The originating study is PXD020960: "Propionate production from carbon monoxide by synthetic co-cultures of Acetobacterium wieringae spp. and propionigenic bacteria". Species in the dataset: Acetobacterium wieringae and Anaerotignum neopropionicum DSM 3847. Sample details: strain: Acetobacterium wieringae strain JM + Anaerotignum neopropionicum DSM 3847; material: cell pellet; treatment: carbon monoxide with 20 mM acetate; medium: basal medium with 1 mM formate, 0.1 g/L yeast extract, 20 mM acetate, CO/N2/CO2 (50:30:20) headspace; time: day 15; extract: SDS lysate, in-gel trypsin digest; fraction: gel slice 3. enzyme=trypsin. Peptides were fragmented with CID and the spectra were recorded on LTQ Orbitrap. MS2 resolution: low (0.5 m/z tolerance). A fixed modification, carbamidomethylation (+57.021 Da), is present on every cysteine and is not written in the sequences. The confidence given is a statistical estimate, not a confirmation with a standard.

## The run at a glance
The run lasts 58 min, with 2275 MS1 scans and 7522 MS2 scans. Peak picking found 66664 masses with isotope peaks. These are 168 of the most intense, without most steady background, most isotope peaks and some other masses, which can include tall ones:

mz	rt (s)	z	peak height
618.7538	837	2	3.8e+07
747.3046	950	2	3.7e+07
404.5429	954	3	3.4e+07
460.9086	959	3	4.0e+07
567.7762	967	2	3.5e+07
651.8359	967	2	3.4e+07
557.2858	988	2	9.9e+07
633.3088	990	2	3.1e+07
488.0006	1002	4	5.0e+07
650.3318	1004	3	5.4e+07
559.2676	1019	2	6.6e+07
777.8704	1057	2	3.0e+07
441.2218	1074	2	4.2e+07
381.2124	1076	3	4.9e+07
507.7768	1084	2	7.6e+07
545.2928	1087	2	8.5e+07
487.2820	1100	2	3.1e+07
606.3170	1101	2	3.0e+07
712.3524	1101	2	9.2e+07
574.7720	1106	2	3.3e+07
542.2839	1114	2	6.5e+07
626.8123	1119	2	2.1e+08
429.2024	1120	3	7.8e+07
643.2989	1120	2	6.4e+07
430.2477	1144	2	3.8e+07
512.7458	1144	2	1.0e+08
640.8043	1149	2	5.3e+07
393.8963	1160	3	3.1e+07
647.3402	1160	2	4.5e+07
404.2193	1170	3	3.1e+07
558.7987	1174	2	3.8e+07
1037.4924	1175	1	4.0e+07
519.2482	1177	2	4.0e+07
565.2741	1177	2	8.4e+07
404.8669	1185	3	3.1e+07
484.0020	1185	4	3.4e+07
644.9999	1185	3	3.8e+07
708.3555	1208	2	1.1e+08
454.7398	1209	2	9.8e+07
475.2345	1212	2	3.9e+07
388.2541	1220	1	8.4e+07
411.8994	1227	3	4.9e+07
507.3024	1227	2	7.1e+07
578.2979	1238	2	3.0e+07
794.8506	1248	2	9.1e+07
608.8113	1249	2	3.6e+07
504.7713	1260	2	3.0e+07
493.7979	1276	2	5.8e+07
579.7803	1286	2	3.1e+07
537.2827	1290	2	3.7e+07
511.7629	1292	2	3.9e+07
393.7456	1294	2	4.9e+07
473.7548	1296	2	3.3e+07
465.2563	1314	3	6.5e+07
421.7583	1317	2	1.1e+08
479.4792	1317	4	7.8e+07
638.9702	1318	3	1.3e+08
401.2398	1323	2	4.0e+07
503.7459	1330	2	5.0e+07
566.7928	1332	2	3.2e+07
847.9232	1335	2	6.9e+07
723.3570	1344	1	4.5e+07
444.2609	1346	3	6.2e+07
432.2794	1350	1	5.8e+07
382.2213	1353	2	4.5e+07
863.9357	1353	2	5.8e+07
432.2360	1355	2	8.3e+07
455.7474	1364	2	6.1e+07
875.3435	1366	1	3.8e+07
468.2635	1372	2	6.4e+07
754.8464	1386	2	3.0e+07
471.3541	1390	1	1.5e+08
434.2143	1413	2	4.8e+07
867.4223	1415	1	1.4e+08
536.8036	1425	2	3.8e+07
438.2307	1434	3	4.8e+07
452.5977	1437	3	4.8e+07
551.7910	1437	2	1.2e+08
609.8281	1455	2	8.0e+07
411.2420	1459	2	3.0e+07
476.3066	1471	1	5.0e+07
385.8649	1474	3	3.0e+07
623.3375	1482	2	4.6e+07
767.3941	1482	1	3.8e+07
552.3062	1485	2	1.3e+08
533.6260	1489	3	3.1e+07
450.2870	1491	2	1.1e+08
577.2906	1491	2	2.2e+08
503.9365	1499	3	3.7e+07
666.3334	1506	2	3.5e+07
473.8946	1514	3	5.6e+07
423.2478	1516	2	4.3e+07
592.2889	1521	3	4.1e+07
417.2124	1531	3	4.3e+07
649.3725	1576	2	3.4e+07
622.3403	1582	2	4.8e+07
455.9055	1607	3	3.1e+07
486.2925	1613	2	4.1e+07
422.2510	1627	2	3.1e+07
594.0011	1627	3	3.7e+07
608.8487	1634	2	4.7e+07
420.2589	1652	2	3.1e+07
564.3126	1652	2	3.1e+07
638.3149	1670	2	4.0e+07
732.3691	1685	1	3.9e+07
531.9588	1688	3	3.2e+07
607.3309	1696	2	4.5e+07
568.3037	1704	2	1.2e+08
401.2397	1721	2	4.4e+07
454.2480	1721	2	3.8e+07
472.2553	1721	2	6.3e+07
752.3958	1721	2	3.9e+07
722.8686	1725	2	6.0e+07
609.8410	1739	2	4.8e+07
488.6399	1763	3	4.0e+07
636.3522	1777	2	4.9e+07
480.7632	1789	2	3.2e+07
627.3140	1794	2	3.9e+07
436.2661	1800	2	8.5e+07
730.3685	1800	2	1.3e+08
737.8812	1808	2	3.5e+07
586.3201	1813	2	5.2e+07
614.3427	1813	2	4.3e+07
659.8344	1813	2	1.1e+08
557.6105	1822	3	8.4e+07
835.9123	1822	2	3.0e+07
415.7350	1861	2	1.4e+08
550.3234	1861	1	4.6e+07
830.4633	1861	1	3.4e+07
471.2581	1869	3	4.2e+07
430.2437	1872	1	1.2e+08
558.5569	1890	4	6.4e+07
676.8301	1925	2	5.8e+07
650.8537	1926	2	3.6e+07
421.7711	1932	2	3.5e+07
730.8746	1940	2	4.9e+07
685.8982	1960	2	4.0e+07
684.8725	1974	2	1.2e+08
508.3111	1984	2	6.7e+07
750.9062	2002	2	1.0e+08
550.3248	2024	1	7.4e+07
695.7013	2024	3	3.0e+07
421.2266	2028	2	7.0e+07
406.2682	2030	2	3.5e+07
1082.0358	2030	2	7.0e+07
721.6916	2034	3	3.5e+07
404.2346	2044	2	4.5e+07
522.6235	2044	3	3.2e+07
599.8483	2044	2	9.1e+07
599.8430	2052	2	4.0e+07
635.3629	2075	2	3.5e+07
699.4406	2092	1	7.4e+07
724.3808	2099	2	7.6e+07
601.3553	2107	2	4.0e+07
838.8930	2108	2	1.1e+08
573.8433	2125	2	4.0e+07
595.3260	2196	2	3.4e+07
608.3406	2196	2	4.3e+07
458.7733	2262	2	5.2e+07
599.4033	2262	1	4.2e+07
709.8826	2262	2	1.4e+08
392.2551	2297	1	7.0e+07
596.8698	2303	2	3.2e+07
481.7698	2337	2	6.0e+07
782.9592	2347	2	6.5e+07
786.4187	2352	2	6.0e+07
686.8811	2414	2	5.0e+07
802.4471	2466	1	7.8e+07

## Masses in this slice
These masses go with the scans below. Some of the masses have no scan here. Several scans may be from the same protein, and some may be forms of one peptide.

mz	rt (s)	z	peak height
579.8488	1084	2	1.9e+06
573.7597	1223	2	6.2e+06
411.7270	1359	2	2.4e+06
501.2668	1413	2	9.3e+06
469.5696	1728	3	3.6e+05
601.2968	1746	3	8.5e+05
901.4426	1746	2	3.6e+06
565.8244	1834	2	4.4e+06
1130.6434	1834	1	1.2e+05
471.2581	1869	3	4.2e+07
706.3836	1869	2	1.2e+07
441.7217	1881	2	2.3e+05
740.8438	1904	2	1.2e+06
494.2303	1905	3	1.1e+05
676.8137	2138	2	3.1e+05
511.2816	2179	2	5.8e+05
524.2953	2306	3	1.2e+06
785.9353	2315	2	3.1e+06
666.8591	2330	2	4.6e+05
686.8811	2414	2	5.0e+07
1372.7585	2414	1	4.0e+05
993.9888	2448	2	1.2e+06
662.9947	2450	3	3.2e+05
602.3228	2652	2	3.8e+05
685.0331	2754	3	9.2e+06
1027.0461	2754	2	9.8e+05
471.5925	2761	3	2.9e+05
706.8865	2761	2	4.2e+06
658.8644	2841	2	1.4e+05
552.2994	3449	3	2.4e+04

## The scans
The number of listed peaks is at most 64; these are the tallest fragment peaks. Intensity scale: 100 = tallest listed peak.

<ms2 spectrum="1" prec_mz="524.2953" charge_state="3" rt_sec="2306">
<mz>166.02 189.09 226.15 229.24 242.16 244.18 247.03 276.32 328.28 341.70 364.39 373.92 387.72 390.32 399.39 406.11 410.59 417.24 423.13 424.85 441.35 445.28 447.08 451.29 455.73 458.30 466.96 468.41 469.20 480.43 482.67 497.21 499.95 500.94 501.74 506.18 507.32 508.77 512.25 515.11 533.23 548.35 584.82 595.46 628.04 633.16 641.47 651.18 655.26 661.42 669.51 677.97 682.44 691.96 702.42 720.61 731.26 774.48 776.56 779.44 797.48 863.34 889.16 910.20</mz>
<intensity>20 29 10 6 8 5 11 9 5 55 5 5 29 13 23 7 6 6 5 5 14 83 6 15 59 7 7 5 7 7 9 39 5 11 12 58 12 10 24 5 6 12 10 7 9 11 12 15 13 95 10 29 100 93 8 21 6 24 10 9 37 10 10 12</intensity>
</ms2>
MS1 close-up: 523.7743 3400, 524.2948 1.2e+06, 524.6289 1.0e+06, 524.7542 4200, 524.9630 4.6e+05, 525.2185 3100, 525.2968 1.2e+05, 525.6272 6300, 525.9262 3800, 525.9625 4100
Interpreted peaks:
ion	m/z
y2 +GL	189.09
y7	682.44
y7++	341.70
y8 +D	797.48
y8++	399.39
y9++ +I	455.73
y10++ +I	512.25
b5	548.35
b6 +I	661.42
b7 +I	774.48
b7++	387.72
b8++ +D	445.28
b12++	641.47
b13++ +T	691.96
b14++ +G	720.61
y8-H2O++	390.32
b4-H2O	417.24
Rank 1: SHLPIIIDPSHATGL (0.99)

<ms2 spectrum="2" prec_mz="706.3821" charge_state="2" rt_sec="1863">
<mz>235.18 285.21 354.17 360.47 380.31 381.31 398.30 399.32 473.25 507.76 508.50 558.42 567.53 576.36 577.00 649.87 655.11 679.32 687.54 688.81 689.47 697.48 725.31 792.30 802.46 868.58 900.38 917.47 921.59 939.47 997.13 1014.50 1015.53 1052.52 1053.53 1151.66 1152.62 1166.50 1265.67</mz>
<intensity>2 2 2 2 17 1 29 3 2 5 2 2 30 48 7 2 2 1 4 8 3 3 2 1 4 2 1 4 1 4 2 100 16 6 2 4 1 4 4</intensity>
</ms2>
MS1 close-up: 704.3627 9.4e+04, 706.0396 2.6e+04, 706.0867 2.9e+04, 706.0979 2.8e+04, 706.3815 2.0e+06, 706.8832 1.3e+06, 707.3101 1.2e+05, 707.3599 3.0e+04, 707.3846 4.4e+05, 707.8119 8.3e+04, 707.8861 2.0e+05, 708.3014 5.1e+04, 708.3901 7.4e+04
Interpreted peaks:
ion	m/z
y4	473.25
y6 +TI	687.54
y7 +D	802.46
y8 +D	917.47
y9 +P	1014.50
y9++	507.76
y10 +H	1151.66
y10++	576.36
b3 +LFH	398.30
b6 +PDD	725.31
b8 +TI	939.47
b9 +I	1052.52
b10 +N	1166.50
b11 +V	1265.67
y10-H2O++	567.53
b3-H2O	380.31
parent-H2O++	697.48
b3-H2O iso1	381.31
b3 iso1	399.32
y9 iso1	1015.53
b9 iso1	1053.53
y10 iso1	1152.62
Rank 1: LFHPDDTIINVK (0.99)

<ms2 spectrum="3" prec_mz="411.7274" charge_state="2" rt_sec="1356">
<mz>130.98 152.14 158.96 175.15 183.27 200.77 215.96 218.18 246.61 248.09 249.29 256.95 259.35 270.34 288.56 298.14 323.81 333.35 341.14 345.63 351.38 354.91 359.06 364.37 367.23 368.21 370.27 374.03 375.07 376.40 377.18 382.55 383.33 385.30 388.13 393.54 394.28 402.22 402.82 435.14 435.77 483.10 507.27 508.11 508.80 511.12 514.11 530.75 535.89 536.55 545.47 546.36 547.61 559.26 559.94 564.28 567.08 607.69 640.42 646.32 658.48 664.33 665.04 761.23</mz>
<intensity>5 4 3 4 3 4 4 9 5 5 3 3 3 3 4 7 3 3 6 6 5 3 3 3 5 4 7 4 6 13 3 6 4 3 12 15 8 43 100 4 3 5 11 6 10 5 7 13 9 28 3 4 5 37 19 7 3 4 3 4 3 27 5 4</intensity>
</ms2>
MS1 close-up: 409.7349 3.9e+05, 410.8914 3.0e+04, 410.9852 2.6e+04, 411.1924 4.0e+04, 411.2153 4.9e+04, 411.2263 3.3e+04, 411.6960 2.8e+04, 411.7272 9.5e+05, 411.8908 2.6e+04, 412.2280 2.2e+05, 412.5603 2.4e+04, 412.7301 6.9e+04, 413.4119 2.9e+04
Interpreted peaks:
ion	m/z
y1 +R	175.15
y3 +FL	435.14
y4 +T	536.55
y6 +GA	664.33
y7++ +S	376.40
b2 +AS	158.96
b3 +G	215.96
b5 +AT	388.13
y6-H2O	646.32
a2	130.98
a6	507.27
parent-H2O++	402.82
Rank 1: ASGATFLR (0.99)

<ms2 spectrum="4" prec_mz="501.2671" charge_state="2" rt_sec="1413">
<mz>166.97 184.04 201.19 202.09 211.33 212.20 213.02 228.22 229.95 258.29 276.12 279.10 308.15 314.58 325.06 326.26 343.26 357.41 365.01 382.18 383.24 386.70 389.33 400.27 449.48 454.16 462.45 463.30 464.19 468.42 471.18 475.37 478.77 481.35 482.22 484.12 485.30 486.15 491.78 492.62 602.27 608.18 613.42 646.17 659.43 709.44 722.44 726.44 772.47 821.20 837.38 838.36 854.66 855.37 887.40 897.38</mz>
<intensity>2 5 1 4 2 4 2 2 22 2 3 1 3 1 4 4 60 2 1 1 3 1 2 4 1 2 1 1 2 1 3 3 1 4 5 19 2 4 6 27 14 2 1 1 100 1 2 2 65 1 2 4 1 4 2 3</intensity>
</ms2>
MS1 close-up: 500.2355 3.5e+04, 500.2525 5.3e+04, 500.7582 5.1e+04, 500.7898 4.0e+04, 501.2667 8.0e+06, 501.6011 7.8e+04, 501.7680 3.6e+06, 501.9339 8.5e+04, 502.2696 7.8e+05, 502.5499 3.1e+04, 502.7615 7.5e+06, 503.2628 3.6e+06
Interpreted peaks: none
Rank 1: unidentified

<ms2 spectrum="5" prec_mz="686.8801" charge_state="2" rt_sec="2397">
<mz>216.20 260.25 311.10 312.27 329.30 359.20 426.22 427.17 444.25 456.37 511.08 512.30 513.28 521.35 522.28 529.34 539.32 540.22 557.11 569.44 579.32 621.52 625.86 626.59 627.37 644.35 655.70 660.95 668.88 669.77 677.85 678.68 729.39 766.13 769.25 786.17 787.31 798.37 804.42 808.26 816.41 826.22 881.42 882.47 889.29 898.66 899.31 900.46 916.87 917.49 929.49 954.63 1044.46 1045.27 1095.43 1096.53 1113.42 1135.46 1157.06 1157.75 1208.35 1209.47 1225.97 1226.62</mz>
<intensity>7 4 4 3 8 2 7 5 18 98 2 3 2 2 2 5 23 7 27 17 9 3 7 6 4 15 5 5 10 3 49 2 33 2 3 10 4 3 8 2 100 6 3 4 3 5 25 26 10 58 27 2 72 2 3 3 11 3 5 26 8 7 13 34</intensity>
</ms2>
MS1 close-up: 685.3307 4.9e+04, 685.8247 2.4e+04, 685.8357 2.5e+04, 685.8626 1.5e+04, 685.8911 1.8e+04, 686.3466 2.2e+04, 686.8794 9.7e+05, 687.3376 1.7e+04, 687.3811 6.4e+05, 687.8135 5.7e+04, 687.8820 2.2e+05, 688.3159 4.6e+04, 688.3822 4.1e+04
Interpreted peaks:
ion	m/z
y2 +LK	260.25
y3 +V	359.20
y4 +P	456.37
y5 +I	569.44
y6 +C	729.39
y7 +S	816.41
y8 +I	929.49
y9 +D	1044.46
y10 +L	1157.75
y10++	579.32
b2 +NT	216.20
b3 +L	329.30
b4 +D	444.25
b5 +I	557.11
b6 +S	644.35
b7 +C	804.42
b8 +I	917.49
b10 +PV	1113.42
b11 +L	1226.62
y7-H2O	798.37
b3-H2O	311.10
b4-H2O	426.22
b5-H2O	539.32
b7-H2O	786.17
b8-H2O	899.31
b8-NH3	900.46
b10-H2O	1095.43
b10-NH3	1096.53
a5	529.34
parent-H2O++	677.85
y9 iso1	1045.27
Rank 1: NTLDISCIPVLK (0.99)

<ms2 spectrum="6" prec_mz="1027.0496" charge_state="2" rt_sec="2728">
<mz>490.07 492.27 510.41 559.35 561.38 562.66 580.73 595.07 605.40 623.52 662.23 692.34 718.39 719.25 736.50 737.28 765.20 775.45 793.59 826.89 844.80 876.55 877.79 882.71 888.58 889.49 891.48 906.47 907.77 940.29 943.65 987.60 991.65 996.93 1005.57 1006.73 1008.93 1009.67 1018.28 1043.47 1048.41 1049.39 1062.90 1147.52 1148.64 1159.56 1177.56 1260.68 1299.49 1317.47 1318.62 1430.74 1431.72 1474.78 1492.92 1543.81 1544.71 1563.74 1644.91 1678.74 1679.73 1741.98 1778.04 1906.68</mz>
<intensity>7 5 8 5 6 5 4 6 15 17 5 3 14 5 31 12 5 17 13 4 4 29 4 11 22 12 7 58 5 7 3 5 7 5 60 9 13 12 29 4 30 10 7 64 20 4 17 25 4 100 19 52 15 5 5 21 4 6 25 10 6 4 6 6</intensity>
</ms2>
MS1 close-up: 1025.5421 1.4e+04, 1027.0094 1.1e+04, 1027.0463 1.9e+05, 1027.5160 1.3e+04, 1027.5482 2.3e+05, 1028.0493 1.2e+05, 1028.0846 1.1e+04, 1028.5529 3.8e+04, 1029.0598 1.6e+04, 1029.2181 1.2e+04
Interpreted peaks:
ion	m/z
y4	490.07
y5 +A	561.38
y7 +TL	775.45
y8 +T	876.55
y9 +D	991.65
y10 +G	1048.41
y11 +V	1147.52
y12 +I	1260.68
y13 +G	1317.47
y14 +L	1430.74
y15 +I	1543.81
y16 +T	1644.91
y17++ +H	891.48
b5	510.41
b6 +I	623.52
b7 +L	736.50
b8 +G	793.59
b9 +I	906.47
b10 +V	1005.57
b12 +GD	1177.56
b15 +TTL	1492.92
b16 +A	1563.74
b17 +D	1678.74
b18 +V	1778.04
y17-H2O++	882.71
b5-H2O	492.27
b6-H2O	605.40
b7-H2O	718.39
b9-H2O	888.58
b10-H2O	987.60
b12-H2O	1159.56
b15-H2O	1474.78
parent-H2O++	1018.28
b7-H2O iso1	719.25
b9-H2O iso1	889.49
b10 iso1	1006.73
y10 iso1	1049.39
y11 iso1	1148.64
y13 iso1	1318.62
y14 iso1	1431.72
y15 iso1	1544.71
b17 iso1	1679.73
Rank 1: GVDHTILGIVGDTTLADVEK (0.99)

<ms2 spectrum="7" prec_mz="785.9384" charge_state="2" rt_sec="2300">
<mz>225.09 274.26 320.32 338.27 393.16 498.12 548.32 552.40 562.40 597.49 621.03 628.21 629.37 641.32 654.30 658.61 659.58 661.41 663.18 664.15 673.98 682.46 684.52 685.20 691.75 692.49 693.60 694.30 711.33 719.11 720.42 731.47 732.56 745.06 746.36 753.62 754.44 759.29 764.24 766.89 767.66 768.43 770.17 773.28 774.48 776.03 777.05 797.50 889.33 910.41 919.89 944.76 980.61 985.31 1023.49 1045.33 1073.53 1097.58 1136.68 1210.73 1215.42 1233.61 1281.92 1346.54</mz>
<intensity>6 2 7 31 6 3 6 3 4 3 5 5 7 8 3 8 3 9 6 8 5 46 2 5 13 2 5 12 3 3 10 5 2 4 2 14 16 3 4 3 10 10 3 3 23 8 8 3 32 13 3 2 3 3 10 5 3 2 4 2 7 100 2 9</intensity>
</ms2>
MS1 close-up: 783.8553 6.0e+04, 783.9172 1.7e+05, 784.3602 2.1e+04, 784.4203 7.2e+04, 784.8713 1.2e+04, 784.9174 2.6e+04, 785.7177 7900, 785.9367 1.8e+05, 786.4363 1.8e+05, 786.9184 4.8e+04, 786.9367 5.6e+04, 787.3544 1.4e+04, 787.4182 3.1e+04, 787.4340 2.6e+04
Same neutral mass as scan 1, at another charge and at about the same time. Recurring here: scan 1's b5, b6, b7, b14++, y7 and y8.
Interpreted peaks:
ion	m/z
y5	498.12
y7 +PS	682.46
y8 +D	797.50
y9 +I	910.41
y10 +I	1023.49
y11 +I	1136.68
y12 +P	1233.61
y13++ +L	673.98
b2 +SH	225.09
b3 +L	338.27
b5 +PI	548.32
b6 +I	661.41
b7 +I	774.48
b8 +D	889.33
b10 +PS	1073.53
b11 +H	1210.73
b14++ +ATG	720.42
parent-H2O++	777.05
Rank 1: SHLPIIIDPSHATGL (0.99)

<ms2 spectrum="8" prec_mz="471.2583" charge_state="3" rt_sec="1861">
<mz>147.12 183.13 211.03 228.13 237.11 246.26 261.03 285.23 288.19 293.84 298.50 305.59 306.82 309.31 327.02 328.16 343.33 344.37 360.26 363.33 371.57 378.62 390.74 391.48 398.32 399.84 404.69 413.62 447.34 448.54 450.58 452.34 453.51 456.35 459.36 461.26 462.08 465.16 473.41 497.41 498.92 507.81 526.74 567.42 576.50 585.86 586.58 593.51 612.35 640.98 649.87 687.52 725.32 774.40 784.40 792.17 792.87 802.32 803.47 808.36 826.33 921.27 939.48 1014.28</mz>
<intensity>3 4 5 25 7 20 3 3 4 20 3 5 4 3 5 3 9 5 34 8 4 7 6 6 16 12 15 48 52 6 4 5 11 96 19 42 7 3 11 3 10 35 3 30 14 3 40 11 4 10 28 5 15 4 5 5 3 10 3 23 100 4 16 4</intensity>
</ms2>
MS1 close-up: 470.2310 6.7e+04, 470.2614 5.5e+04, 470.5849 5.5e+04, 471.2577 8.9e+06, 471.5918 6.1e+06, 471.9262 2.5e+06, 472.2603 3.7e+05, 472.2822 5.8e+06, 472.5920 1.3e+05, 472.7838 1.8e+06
Same neutral mass as scan 2, in a different charge state and at about the same time. The peaks in common include scan 2's b3, b6, b8, y4, y6, y7, y9++ and y10++.
Interpreted peaks:
ion	m/z
y1 +K	147.12
y2 +V	246.26
y3 +N	360.26
y4 +I	473.41
y5 +I	586.58
y5++	293.84
y6 +T	687.52
y7 +D	802.32
y8++ +D	459.36
y9++ +P	507.81
y10++ +H	576.50
y11++ +F	649.87
b3 +LFH	398.32
b6 +PDD	725.32
b6++	363.33
b7 +T	826.33
b7++	413.62
b8 +I	939.48
b9++ +I	526.74
y2-H2O	228.13
y3-NH3	343.33
y4-NH3	456.35
y9-H2O++	498.92
y10-H2O++	567.42
y11-H2O++	640.98
b7-H2O	808.36
b7-H2O++	404.69
b8-H2O++	461.26
y7 iso1	803.47
Rank 1: LFHPDDTIINVK (0.99)

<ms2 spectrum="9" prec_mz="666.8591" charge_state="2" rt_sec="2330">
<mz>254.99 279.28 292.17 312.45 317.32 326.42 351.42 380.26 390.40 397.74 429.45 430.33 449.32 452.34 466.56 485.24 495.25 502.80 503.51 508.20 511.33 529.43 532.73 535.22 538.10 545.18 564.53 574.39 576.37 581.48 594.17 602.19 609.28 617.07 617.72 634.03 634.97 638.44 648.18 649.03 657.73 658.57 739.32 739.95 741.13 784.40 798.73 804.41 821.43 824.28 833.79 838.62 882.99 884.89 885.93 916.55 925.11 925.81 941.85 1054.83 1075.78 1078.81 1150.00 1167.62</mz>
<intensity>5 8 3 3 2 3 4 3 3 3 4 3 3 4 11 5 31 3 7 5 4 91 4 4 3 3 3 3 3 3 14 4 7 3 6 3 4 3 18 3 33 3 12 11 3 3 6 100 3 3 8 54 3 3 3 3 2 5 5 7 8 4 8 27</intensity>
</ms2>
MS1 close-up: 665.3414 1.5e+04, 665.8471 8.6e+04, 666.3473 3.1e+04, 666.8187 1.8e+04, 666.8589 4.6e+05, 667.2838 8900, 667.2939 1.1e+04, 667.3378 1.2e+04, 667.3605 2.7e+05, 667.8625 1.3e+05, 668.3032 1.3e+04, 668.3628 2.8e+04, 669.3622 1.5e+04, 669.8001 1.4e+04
Interpreted peaks:
ion	m/z
y2 +LM(ox)	279.28
y4 +SE	495.25
y5 +V	594.17
y7 +PI	804.41
y10 +TGL	1075.78
b5	529.43
b7 +PI	739.32
b8 +V	838.62
b9 +S	925.81
b10 +E	1054.83
b11 +L	1167.62
y5-H2O	576.37
b5-H2O	511.33
b11-H2O	1150.00
parent-H2O++	657.73
Rank 1: KETGLPIVSELM(ox) (0.99)

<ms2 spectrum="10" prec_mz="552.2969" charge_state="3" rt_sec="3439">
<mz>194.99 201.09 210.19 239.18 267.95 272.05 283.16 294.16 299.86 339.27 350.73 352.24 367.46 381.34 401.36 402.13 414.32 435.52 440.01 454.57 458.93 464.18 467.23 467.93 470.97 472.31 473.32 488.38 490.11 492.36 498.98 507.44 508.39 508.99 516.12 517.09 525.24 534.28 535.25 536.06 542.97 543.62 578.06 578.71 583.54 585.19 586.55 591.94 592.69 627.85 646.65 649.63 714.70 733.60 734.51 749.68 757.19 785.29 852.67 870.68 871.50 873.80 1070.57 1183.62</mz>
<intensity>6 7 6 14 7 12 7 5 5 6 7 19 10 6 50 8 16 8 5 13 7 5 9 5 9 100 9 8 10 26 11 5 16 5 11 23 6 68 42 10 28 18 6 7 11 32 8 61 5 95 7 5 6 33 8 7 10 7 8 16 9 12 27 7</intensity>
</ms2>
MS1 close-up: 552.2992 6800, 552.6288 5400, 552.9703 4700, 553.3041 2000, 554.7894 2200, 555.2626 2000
Interpreted peaks:
ion	m/z
y2 +PR	272.05
y3 +E	401.36
y3++	201.09
y7	785.29
b7	757.19
b8 +I	870.68
b12++	627.85
y4 or b4	472.31
b11-H2O++ or y11-H2O++	583.54
y5 or b5	585.19
y11++ or b11++	591.94
y10 or b10	1070.57
b8 iso1	871.50
Rank 1: TPCLLTAIAELAEPR (0.99)

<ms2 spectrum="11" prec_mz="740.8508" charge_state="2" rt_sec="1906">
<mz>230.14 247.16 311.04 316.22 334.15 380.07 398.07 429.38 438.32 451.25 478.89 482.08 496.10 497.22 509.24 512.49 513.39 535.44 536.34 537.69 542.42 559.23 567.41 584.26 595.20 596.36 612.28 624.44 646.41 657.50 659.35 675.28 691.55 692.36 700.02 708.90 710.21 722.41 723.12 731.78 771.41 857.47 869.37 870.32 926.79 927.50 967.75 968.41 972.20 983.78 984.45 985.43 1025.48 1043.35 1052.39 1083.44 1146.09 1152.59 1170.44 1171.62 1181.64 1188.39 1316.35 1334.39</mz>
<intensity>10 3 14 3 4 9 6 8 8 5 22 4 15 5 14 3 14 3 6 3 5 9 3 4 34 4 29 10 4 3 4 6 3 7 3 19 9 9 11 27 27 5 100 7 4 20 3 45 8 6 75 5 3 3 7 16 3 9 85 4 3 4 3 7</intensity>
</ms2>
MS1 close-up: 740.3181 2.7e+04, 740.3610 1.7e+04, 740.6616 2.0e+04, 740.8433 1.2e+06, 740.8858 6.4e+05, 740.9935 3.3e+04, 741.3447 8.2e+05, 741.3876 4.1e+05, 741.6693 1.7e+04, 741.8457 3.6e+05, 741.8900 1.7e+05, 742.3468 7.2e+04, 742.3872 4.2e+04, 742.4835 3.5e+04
Interpreted peaks:
ion	m/z
y3 +YQK	438.32
y4 +A	509.24
y5 +D	624.44
y6 +F	771.41
y8 +GV	927.50
y9 +G	984.45
y10 +V	1083.44
y10++	542.42
y11 +S	1170.44
y12++ +M(ox)	659.35
b2 +YM(ox)	311.04
b3 +S	398.07
b7	710.21
b8 +F	857.47
b9 +D	972.20
b10 +A	1043.35
b12 +YQ	1334.39
y11-H2O	1152.59
b3-H2O	380.07
b5-H2O	536.34
b7-H2O	692.36
b10-H2O	1025.48
b11-H2O	1188.39
parent-H2O++	731.78
y9 iso1	985.43
y11 iso1	1171.62
Rank 1: YM(ox)SVGGVFDAYQK (0.90)

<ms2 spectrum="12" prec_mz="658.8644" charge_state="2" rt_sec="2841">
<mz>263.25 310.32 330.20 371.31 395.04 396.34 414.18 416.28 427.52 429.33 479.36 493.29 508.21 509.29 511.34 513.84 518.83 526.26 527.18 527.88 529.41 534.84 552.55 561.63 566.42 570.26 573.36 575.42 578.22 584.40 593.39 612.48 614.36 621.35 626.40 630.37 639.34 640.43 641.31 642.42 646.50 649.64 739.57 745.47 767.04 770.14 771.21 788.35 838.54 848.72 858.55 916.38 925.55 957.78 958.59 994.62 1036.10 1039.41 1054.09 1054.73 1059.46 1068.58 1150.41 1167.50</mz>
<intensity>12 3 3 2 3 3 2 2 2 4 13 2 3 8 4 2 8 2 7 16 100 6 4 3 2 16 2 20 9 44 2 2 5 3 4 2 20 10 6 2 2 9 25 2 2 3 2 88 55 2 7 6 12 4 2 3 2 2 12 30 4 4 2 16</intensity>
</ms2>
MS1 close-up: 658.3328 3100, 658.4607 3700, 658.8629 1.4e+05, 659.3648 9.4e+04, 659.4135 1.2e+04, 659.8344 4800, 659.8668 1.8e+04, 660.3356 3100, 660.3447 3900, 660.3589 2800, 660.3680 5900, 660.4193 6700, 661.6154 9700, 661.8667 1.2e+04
Relative to scan 9, the neutral mass is about 15.99 Da lighter. Recurring here: scan 9's b5, b7, b8, b9, b10 and b11. Shifted by that mass: scan 9's y2 to 263.25, y4 to 479.36, y5 to 578.22, y7 to 788.35.
Interpreted peaks:
ion	m/z
y2 +LM	263.25
y4 +SE	479.36
y5 +V	578.22
y7 +PI	788.35
b4	416.28
b5 +L	529.41
b6 +P	626.40
b7 +I	739.57
b8 +V	838.54
b9 +S	925.55
b10 +E	1054.73
b10++	527.88
b11 +L	1167.50
b11++	584.40
b5-H2O	511.34
Rank 1: KETGLPIVSELM (0.99)

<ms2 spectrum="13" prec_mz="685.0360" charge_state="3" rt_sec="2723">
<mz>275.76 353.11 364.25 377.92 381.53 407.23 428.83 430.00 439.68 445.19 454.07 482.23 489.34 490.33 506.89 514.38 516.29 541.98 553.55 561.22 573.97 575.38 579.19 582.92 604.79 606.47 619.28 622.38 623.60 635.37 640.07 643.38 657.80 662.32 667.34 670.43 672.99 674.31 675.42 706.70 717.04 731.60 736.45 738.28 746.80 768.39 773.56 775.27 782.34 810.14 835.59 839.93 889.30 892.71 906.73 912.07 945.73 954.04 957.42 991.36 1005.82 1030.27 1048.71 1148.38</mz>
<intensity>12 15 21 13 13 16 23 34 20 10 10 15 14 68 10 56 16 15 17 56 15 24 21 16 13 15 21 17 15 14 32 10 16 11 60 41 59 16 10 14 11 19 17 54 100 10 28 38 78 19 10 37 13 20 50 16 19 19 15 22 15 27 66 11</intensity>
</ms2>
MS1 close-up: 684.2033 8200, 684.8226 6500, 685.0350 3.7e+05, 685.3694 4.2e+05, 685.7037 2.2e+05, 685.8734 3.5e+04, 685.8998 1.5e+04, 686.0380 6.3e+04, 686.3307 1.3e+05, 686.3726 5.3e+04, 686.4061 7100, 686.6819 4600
The same neutral mass as scan 6, at another charge and at about the same time. Shared peaks include that scan's b7, b9, y4, y5, y7, y9 and y10.
Interpreted peaks:
ion	m/z
y4	490.33
y5 +A	561.22
y6 +L	674.31
y7 +T	775.27
y9 +DT	991.36
y10 +G	1048.71
b7	736.45
b9 +GI	906.73
b9++	454.07
b13++	640.07
b15++ +TL	746.80
b16++ +A	782.34
b17++ +D	839.93
b19++ +VE	954.04
b16-H2O++	773.56
Rank 1: GVDHTILGIVGDTTLADVEK (0.99)

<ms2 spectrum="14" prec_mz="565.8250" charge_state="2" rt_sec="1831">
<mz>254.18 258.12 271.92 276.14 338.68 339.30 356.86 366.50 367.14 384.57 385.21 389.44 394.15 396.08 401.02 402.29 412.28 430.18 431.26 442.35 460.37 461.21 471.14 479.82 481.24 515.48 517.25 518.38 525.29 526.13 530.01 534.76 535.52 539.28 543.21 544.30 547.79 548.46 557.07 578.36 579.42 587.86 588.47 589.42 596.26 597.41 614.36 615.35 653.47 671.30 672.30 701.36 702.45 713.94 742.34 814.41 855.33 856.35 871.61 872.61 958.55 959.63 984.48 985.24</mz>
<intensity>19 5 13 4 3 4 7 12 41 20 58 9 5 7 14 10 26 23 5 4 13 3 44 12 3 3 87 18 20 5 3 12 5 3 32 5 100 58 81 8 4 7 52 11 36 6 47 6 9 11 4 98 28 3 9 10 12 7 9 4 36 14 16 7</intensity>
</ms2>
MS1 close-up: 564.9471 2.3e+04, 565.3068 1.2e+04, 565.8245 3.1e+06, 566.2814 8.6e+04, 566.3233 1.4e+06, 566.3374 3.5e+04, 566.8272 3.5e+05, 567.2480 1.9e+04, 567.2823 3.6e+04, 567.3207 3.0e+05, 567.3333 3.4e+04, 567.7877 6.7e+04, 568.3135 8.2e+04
Interpreted peaks:
ion	m/z
y2 +EK	276.14
y4 +AL	460.37
y5 +G	517.25
y6 +A	588.47
y7 +L	701.36
y8 +I	814.41
y9 +G	871.61
y10 +S	958.55
y10++	479.82
b5	430.18
b6 +L	543.21
b7 +A	614.36
b8 +G	671.30
b9 +A	742.34
b10 +L	855.33
b11 +E	984.48
y2-H2O	258.12
b5-H2O	412.28
b6-H2O	525.29
b7-H2O	596.26
a5	402.29
parent-H2O++	557.07
b5 iso1	431.26
y4 iso1	461.21
y5 iso1	518.38
b6-H2O iso1	526.13
b6 iso1	544.30
y6 iso1	589.42
b7-H2O iso1	597.41
b7 iso1	615.35
b8 iso1	672.30
y7 iso1	702.45
b10 iso1	856.35
y9 iso1	872.61
y10 iso1	959.63
Rank 1: ATSGILAGALEK (0.99)

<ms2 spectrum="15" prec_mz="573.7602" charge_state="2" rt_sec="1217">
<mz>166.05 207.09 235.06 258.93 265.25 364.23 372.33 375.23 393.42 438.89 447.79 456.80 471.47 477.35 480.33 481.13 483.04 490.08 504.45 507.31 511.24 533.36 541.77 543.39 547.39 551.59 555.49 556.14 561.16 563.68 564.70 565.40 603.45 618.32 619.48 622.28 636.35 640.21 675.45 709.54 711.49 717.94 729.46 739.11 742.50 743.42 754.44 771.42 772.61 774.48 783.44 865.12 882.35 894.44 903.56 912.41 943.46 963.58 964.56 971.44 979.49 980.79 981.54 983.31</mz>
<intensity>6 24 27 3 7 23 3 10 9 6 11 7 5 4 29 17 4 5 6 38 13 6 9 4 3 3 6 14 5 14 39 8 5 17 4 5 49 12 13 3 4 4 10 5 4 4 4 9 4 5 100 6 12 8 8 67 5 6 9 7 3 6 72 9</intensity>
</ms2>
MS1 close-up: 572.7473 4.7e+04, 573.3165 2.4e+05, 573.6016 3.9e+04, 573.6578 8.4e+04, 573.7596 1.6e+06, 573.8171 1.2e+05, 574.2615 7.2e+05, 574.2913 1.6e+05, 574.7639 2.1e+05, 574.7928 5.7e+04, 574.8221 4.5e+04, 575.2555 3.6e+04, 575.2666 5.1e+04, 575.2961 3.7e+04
Interpreted peaks:
ion	m/z
y1 +M(ox)	166.05
y2 +V	265.25
y3 +K	393.42
y4 +N	507.31
y5 +E	636.35
y6 +F	783.44
y7 +E	912.41
y7++	456.80
y8 +A	983.31
b2 +YA	235.06
b3 +E	364.23
b4 +F	511.24
b5 +E	640.21
b6 +N	754.44
b7 +K	882.35
b8 +V	981.54
y3-H2O	375.23
y5-H2O	618.32
y7-H2O	894.44
y7-H2O++	447.79
b5-H2O	622.28
b8-H2O	963.58
b8-NH3	964.56
a2	207.09
parent-H2O++	564.70
y5-H2O iso1	619.48
Rank 1: YAEFENKVM(ox) (0.99)

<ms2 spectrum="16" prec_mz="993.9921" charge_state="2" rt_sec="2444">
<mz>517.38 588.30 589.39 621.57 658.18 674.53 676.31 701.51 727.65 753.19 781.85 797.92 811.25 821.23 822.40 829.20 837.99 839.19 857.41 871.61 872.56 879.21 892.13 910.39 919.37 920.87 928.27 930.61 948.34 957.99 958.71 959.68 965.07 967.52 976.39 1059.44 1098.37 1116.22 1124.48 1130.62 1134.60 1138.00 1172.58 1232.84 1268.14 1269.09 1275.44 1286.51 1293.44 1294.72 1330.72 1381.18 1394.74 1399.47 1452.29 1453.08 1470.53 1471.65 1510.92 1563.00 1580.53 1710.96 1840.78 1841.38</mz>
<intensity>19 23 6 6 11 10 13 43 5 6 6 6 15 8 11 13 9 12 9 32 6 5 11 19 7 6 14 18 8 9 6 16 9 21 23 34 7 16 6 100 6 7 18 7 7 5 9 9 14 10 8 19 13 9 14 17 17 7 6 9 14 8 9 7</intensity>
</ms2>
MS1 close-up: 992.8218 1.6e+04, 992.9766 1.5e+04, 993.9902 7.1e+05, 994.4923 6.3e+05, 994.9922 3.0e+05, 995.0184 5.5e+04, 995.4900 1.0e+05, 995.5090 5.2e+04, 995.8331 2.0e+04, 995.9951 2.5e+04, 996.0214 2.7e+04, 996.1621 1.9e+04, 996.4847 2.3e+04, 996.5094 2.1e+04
Compared with scan 14, the neutral mass is about 856.33 Da heavier. Shared peaks include scan 14's y5, y6, y7, y9 and y10. Shifted by that mass: scan 14's b5 to 1286.51 (b13 here), b6 to 1399.47 (b14 here), b7 to 1470.53 (b15 here), b11 to 1840.78 (b19 here).
Interpreted peaks:
ion	m/z
y5	517.38
y6 +A	588.30
y7 +L	701.51
y9 +GI	871.61
y10 +S	958.71
y11 +T	1059.44
y12 +A	1130.62
y13 +Y	1293.44
y14 +T	1394.74
y18	1710.96
b8	857.41
b9 +A	928.27
b11 +TS	1116.22
b13 +GI	1286.51
b14 +L	1399.47
b15 +A	1470.53
b19	1840.78
b7-H2O	676.31
b8-H2O	839.19
b9-H2O	910.39
b11-H2O	1098.37
a8	829.20
y6 iso1	589.39
y9 iso1	872.56
b15 iso1	1471.65
Rank 1: EFGGSDTYATSGILAGALEK (0.99)

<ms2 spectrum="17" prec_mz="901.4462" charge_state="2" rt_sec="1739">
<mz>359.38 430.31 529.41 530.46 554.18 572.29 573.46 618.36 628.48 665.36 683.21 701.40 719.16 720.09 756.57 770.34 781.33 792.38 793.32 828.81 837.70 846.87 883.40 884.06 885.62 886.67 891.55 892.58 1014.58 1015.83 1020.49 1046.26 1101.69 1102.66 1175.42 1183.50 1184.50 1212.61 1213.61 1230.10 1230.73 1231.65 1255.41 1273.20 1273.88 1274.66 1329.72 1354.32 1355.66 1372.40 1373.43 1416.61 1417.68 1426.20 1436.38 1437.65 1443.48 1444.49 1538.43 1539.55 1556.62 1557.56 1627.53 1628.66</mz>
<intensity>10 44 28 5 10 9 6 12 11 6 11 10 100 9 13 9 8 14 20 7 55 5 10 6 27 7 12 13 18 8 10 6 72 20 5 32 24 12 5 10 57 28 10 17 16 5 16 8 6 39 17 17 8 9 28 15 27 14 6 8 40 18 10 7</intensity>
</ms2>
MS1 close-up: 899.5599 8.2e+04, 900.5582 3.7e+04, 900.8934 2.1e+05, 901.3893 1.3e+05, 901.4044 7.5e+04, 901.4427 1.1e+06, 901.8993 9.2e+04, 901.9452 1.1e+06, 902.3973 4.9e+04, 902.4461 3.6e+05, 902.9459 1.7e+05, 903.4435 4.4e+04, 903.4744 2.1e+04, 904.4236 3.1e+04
Interpreted peaks:
ion	m/z
y3 +IAR	359.38
y4 +A	430.31
y5 +V	529.41
y6 +V	628.48
y7 +Q	756.57
y8 +E	885.62
y9 +E	1014.58
y10 +S	1101.69
y11 +E	1230.73
y12 +V	1329.72
y12++	665.36
y13 +S	1416.61
y15++ +PC	837.70
b6	572.29
b7 +E	701.40
b10 +SEE	1046.26
b13 +QVV	1372.40
b14 +A	1443.48
b15 +I	1556.62
y11-H2O	1212.61
b6-H2O	554.18
b7-H2O	683.21
b8-H2O	770.34
b12-H2O	1255.41
b13-NH3	1355.66
parent-H2O++	892.58
y5 iso1	530.46
y8 iso1	886.67
y10 iso1	1102.66
y11 iso1	1231.65
b13 iso1	1373.43
y13 iso1	1417.68
b14 iso1	1444.49
b15 iso1	1557.56
Rank 1: AGPCSVESEEQVVAIAR (0.99)

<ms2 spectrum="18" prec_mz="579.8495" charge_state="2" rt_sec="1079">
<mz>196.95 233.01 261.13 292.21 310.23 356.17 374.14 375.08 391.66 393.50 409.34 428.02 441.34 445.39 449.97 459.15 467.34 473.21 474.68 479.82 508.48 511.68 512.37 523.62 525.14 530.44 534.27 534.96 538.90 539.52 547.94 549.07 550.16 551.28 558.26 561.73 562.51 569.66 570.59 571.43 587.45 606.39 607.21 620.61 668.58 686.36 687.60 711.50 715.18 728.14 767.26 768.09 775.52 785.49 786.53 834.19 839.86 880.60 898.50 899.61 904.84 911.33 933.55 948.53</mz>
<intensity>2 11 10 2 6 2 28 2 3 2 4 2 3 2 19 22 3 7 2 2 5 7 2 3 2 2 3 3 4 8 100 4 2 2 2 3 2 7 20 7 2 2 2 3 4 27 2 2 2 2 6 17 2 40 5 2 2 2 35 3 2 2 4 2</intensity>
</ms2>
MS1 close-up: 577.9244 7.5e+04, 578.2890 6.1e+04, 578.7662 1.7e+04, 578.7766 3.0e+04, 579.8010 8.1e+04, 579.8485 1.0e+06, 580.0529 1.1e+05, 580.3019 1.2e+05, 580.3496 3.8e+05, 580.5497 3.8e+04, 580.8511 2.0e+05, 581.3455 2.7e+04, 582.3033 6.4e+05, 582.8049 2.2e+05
Interpreted peaks:
ion	m/z
y4	459.15
y6 +VK	686.36
y7 +V	785.49
y8 +I	898.50
y8++	449.97
b2 +M(ox)I	261.13
b3 +I	374.14
b4 +V	473.21
b8	911.33
y8-H2O	880.60
a2	233.01
parent-H2O++	570.59
b3 iso1	375.08
y7 iso1	786.53
y8 iso1	899.61
Rank 1: M(ox)IIVVKPNTK (0.99)

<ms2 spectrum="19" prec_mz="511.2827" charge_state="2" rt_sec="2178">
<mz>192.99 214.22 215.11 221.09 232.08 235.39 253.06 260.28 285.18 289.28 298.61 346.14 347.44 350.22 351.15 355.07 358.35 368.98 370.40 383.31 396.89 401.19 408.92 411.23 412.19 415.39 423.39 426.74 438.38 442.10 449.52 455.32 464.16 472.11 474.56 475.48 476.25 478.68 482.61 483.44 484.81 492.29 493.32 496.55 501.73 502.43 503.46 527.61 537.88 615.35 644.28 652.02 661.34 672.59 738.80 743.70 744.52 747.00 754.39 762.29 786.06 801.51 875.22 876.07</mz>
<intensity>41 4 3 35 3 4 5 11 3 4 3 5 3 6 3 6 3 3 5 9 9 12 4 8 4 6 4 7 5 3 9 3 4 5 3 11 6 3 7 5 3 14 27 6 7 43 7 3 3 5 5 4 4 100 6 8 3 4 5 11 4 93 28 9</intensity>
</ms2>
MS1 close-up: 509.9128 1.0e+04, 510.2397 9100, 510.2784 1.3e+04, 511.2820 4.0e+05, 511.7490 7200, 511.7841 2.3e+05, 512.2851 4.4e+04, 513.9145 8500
Interpreted peaks:
ion	m/z
y2 +LK	260.28
y6	672.59
y7 +E	801.51
y7++	401.19
b2 +GY	221.09
b3 +E	350.22
b7	762.29
a2	192.99
a5	492.29
Rank 1: GYEGLELLK (0.99)

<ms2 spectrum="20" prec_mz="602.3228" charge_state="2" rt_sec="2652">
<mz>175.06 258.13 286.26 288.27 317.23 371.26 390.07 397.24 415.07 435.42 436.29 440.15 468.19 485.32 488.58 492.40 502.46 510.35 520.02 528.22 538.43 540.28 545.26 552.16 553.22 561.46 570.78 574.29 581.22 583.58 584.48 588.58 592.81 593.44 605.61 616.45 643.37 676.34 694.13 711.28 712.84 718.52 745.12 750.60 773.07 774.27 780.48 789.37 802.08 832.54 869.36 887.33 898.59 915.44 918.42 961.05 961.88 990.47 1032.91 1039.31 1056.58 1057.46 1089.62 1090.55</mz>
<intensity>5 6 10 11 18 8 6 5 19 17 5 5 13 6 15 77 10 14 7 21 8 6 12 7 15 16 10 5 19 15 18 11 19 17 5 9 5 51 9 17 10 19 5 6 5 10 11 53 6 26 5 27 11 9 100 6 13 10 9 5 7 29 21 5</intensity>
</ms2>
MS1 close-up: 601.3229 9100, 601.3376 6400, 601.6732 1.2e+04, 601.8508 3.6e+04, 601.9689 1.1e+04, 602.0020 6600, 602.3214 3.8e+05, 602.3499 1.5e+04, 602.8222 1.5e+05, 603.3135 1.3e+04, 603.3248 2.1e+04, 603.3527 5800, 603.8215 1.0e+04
Interpreted peaks:
ion	m/z
y3 +GLK	317.23
y6 +DMI	676.34
y7 +L	789.37
y8 +E	918.42
b4	415.07
b5 +L	528.22
b6 +D	643.37
b7 +M	774.27
b8 +I	887.33
b10 +GL	1057.46
b4-H2O	397.24
b8-H2O	869.36
b10-H2O	1039.31
a3	258.13
parent-H2O++	593.44
Rank 1: DGLELDMIGLK (0.99)

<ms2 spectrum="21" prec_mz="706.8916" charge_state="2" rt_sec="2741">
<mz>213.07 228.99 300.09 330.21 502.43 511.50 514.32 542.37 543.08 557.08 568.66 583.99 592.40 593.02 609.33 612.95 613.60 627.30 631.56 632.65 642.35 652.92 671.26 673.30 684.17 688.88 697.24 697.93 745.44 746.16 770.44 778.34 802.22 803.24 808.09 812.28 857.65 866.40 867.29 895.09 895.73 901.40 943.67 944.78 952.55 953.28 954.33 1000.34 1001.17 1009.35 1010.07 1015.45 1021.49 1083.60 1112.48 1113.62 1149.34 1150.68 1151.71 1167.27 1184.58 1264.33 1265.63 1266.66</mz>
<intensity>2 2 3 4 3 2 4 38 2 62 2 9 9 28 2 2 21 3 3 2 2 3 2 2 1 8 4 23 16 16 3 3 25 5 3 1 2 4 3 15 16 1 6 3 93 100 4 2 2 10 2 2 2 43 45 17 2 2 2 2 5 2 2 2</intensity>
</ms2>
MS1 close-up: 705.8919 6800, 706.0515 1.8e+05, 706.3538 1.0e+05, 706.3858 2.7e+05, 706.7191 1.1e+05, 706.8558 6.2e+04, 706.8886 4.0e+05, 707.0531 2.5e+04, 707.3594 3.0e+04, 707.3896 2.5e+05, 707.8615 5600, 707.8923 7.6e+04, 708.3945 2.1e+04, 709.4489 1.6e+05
Interpreted peaks:
ion	m/z
y8	857.65
y10 +PE	1083.60
y10++	542.37
y11 +T	1184.58
y11++	593.02
b3 +DLT	330.21
y11-H2O++	583.99
b11-NH3	1150.68
parent-H2O++	697.93
b11-NH3 iso1	1151.71
Rank 1: DLTPEQAVEAIVK (0.85)

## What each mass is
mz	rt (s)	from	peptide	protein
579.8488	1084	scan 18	M(ox)IIVVKPNTK	aroF
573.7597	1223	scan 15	YAEFENKVM(ox)	aroF
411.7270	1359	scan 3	ASGATFLR	aroF
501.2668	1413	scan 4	not assigned	-
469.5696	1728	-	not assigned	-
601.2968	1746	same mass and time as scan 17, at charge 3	AGPCSVESEEQVVAIAR	aroF
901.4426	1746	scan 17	AGPCSVESEEQVVAIAR	aroF
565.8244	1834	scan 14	ATSGILAGALEK	Electron transfer flavoprotein small subunit (A0A136WAU2)
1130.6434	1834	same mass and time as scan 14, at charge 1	ATSGILAGALEK	Electron transfer flavoprotein small subunit (A0A136WAU2)
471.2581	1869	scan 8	LFHPDDTIINVK	aroF
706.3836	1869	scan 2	LFHPDDTIINVK	aroF
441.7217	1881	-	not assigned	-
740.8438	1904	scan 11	YM(ox)SVGGVFDAYQK	Electron transfer flavoprotein small subunit (A0A136WAU2)
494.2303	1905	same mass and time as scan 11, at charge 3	YM(ox)SVGGVFDAYQK	Electron transfer flavoprotein small subunit (A0A136WAU2)
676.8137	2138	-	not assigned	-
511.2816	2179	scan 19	GYEGLELLK	aroF
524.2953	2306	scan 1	SHLPIIIDPSHATGL	aroF
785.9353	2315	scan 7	SHLPIIIDPSHATGL	aroF
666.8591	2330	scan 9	KETGLPIVSELM(ox)	aroF
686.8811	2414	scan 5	NTLDISCIPVLK	aroF
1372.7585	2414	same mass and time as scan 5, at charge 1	NTLDISCIPVLK	aroF
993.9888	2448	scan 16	EFGGSDTYATSGILAGALEK	Electron transfer flavoprotein small subunit (A0A136WAU2)
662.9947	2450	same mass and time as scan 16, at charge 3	EFGGSDTYATSGILAGALEK	Electron transfer flavoprotein small subunit (A0A136WAU2)
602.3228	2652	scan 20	DGLELDMIGLK	Electron transfer flavoprotein small subunit (A0A136WAU2)
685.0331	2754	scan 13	GVDHTILGIVGDTTLADVEK	aroF
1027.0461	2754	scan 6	GVDHTILGIVGDTTLADVEK	aroF
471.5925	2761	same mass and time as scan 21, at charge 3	DLTPEQAVEAIVK	Electron transfer flavoprotein small subunit (A0A136WAU2)
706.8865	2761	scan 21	DLTPEQAVEAIVK	Electron transfer flavoprotein small subunit (A0A136WAU2)
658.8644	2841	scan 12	KETGLPIVSELM	aroF
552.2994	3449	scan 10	TPCLLTAIAELAEPR	Electron transfer flavoprotein small subunit (A0A136WAU2)

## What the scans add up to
- Scans 1, 2, 3, 5, 6, 7, 8, 9, 12, 13, 15, 17, 18 and 19: 10 peptides of 3-deoxy-7-phosphoheptulonate synthase (aroF, A0A1F2PIE3, Acetobacterium wieringae). These scans cover residues 1-10, 33-52, 75-86, 99-115, 119-126, 143-151, 155-166, 247-258, 261-275 and 328-336 of its 336 residues.
- Scans 10, 11, 14, 16, 20 and 21: 6 peptides of Electron transfer flavoprotein small subunit (acrB_3, A0A136WAU2, Anaerotignum neopropionicum). These scans cover residues 88-107, 171-198, 210-220 and 243-255 of its 263 residues.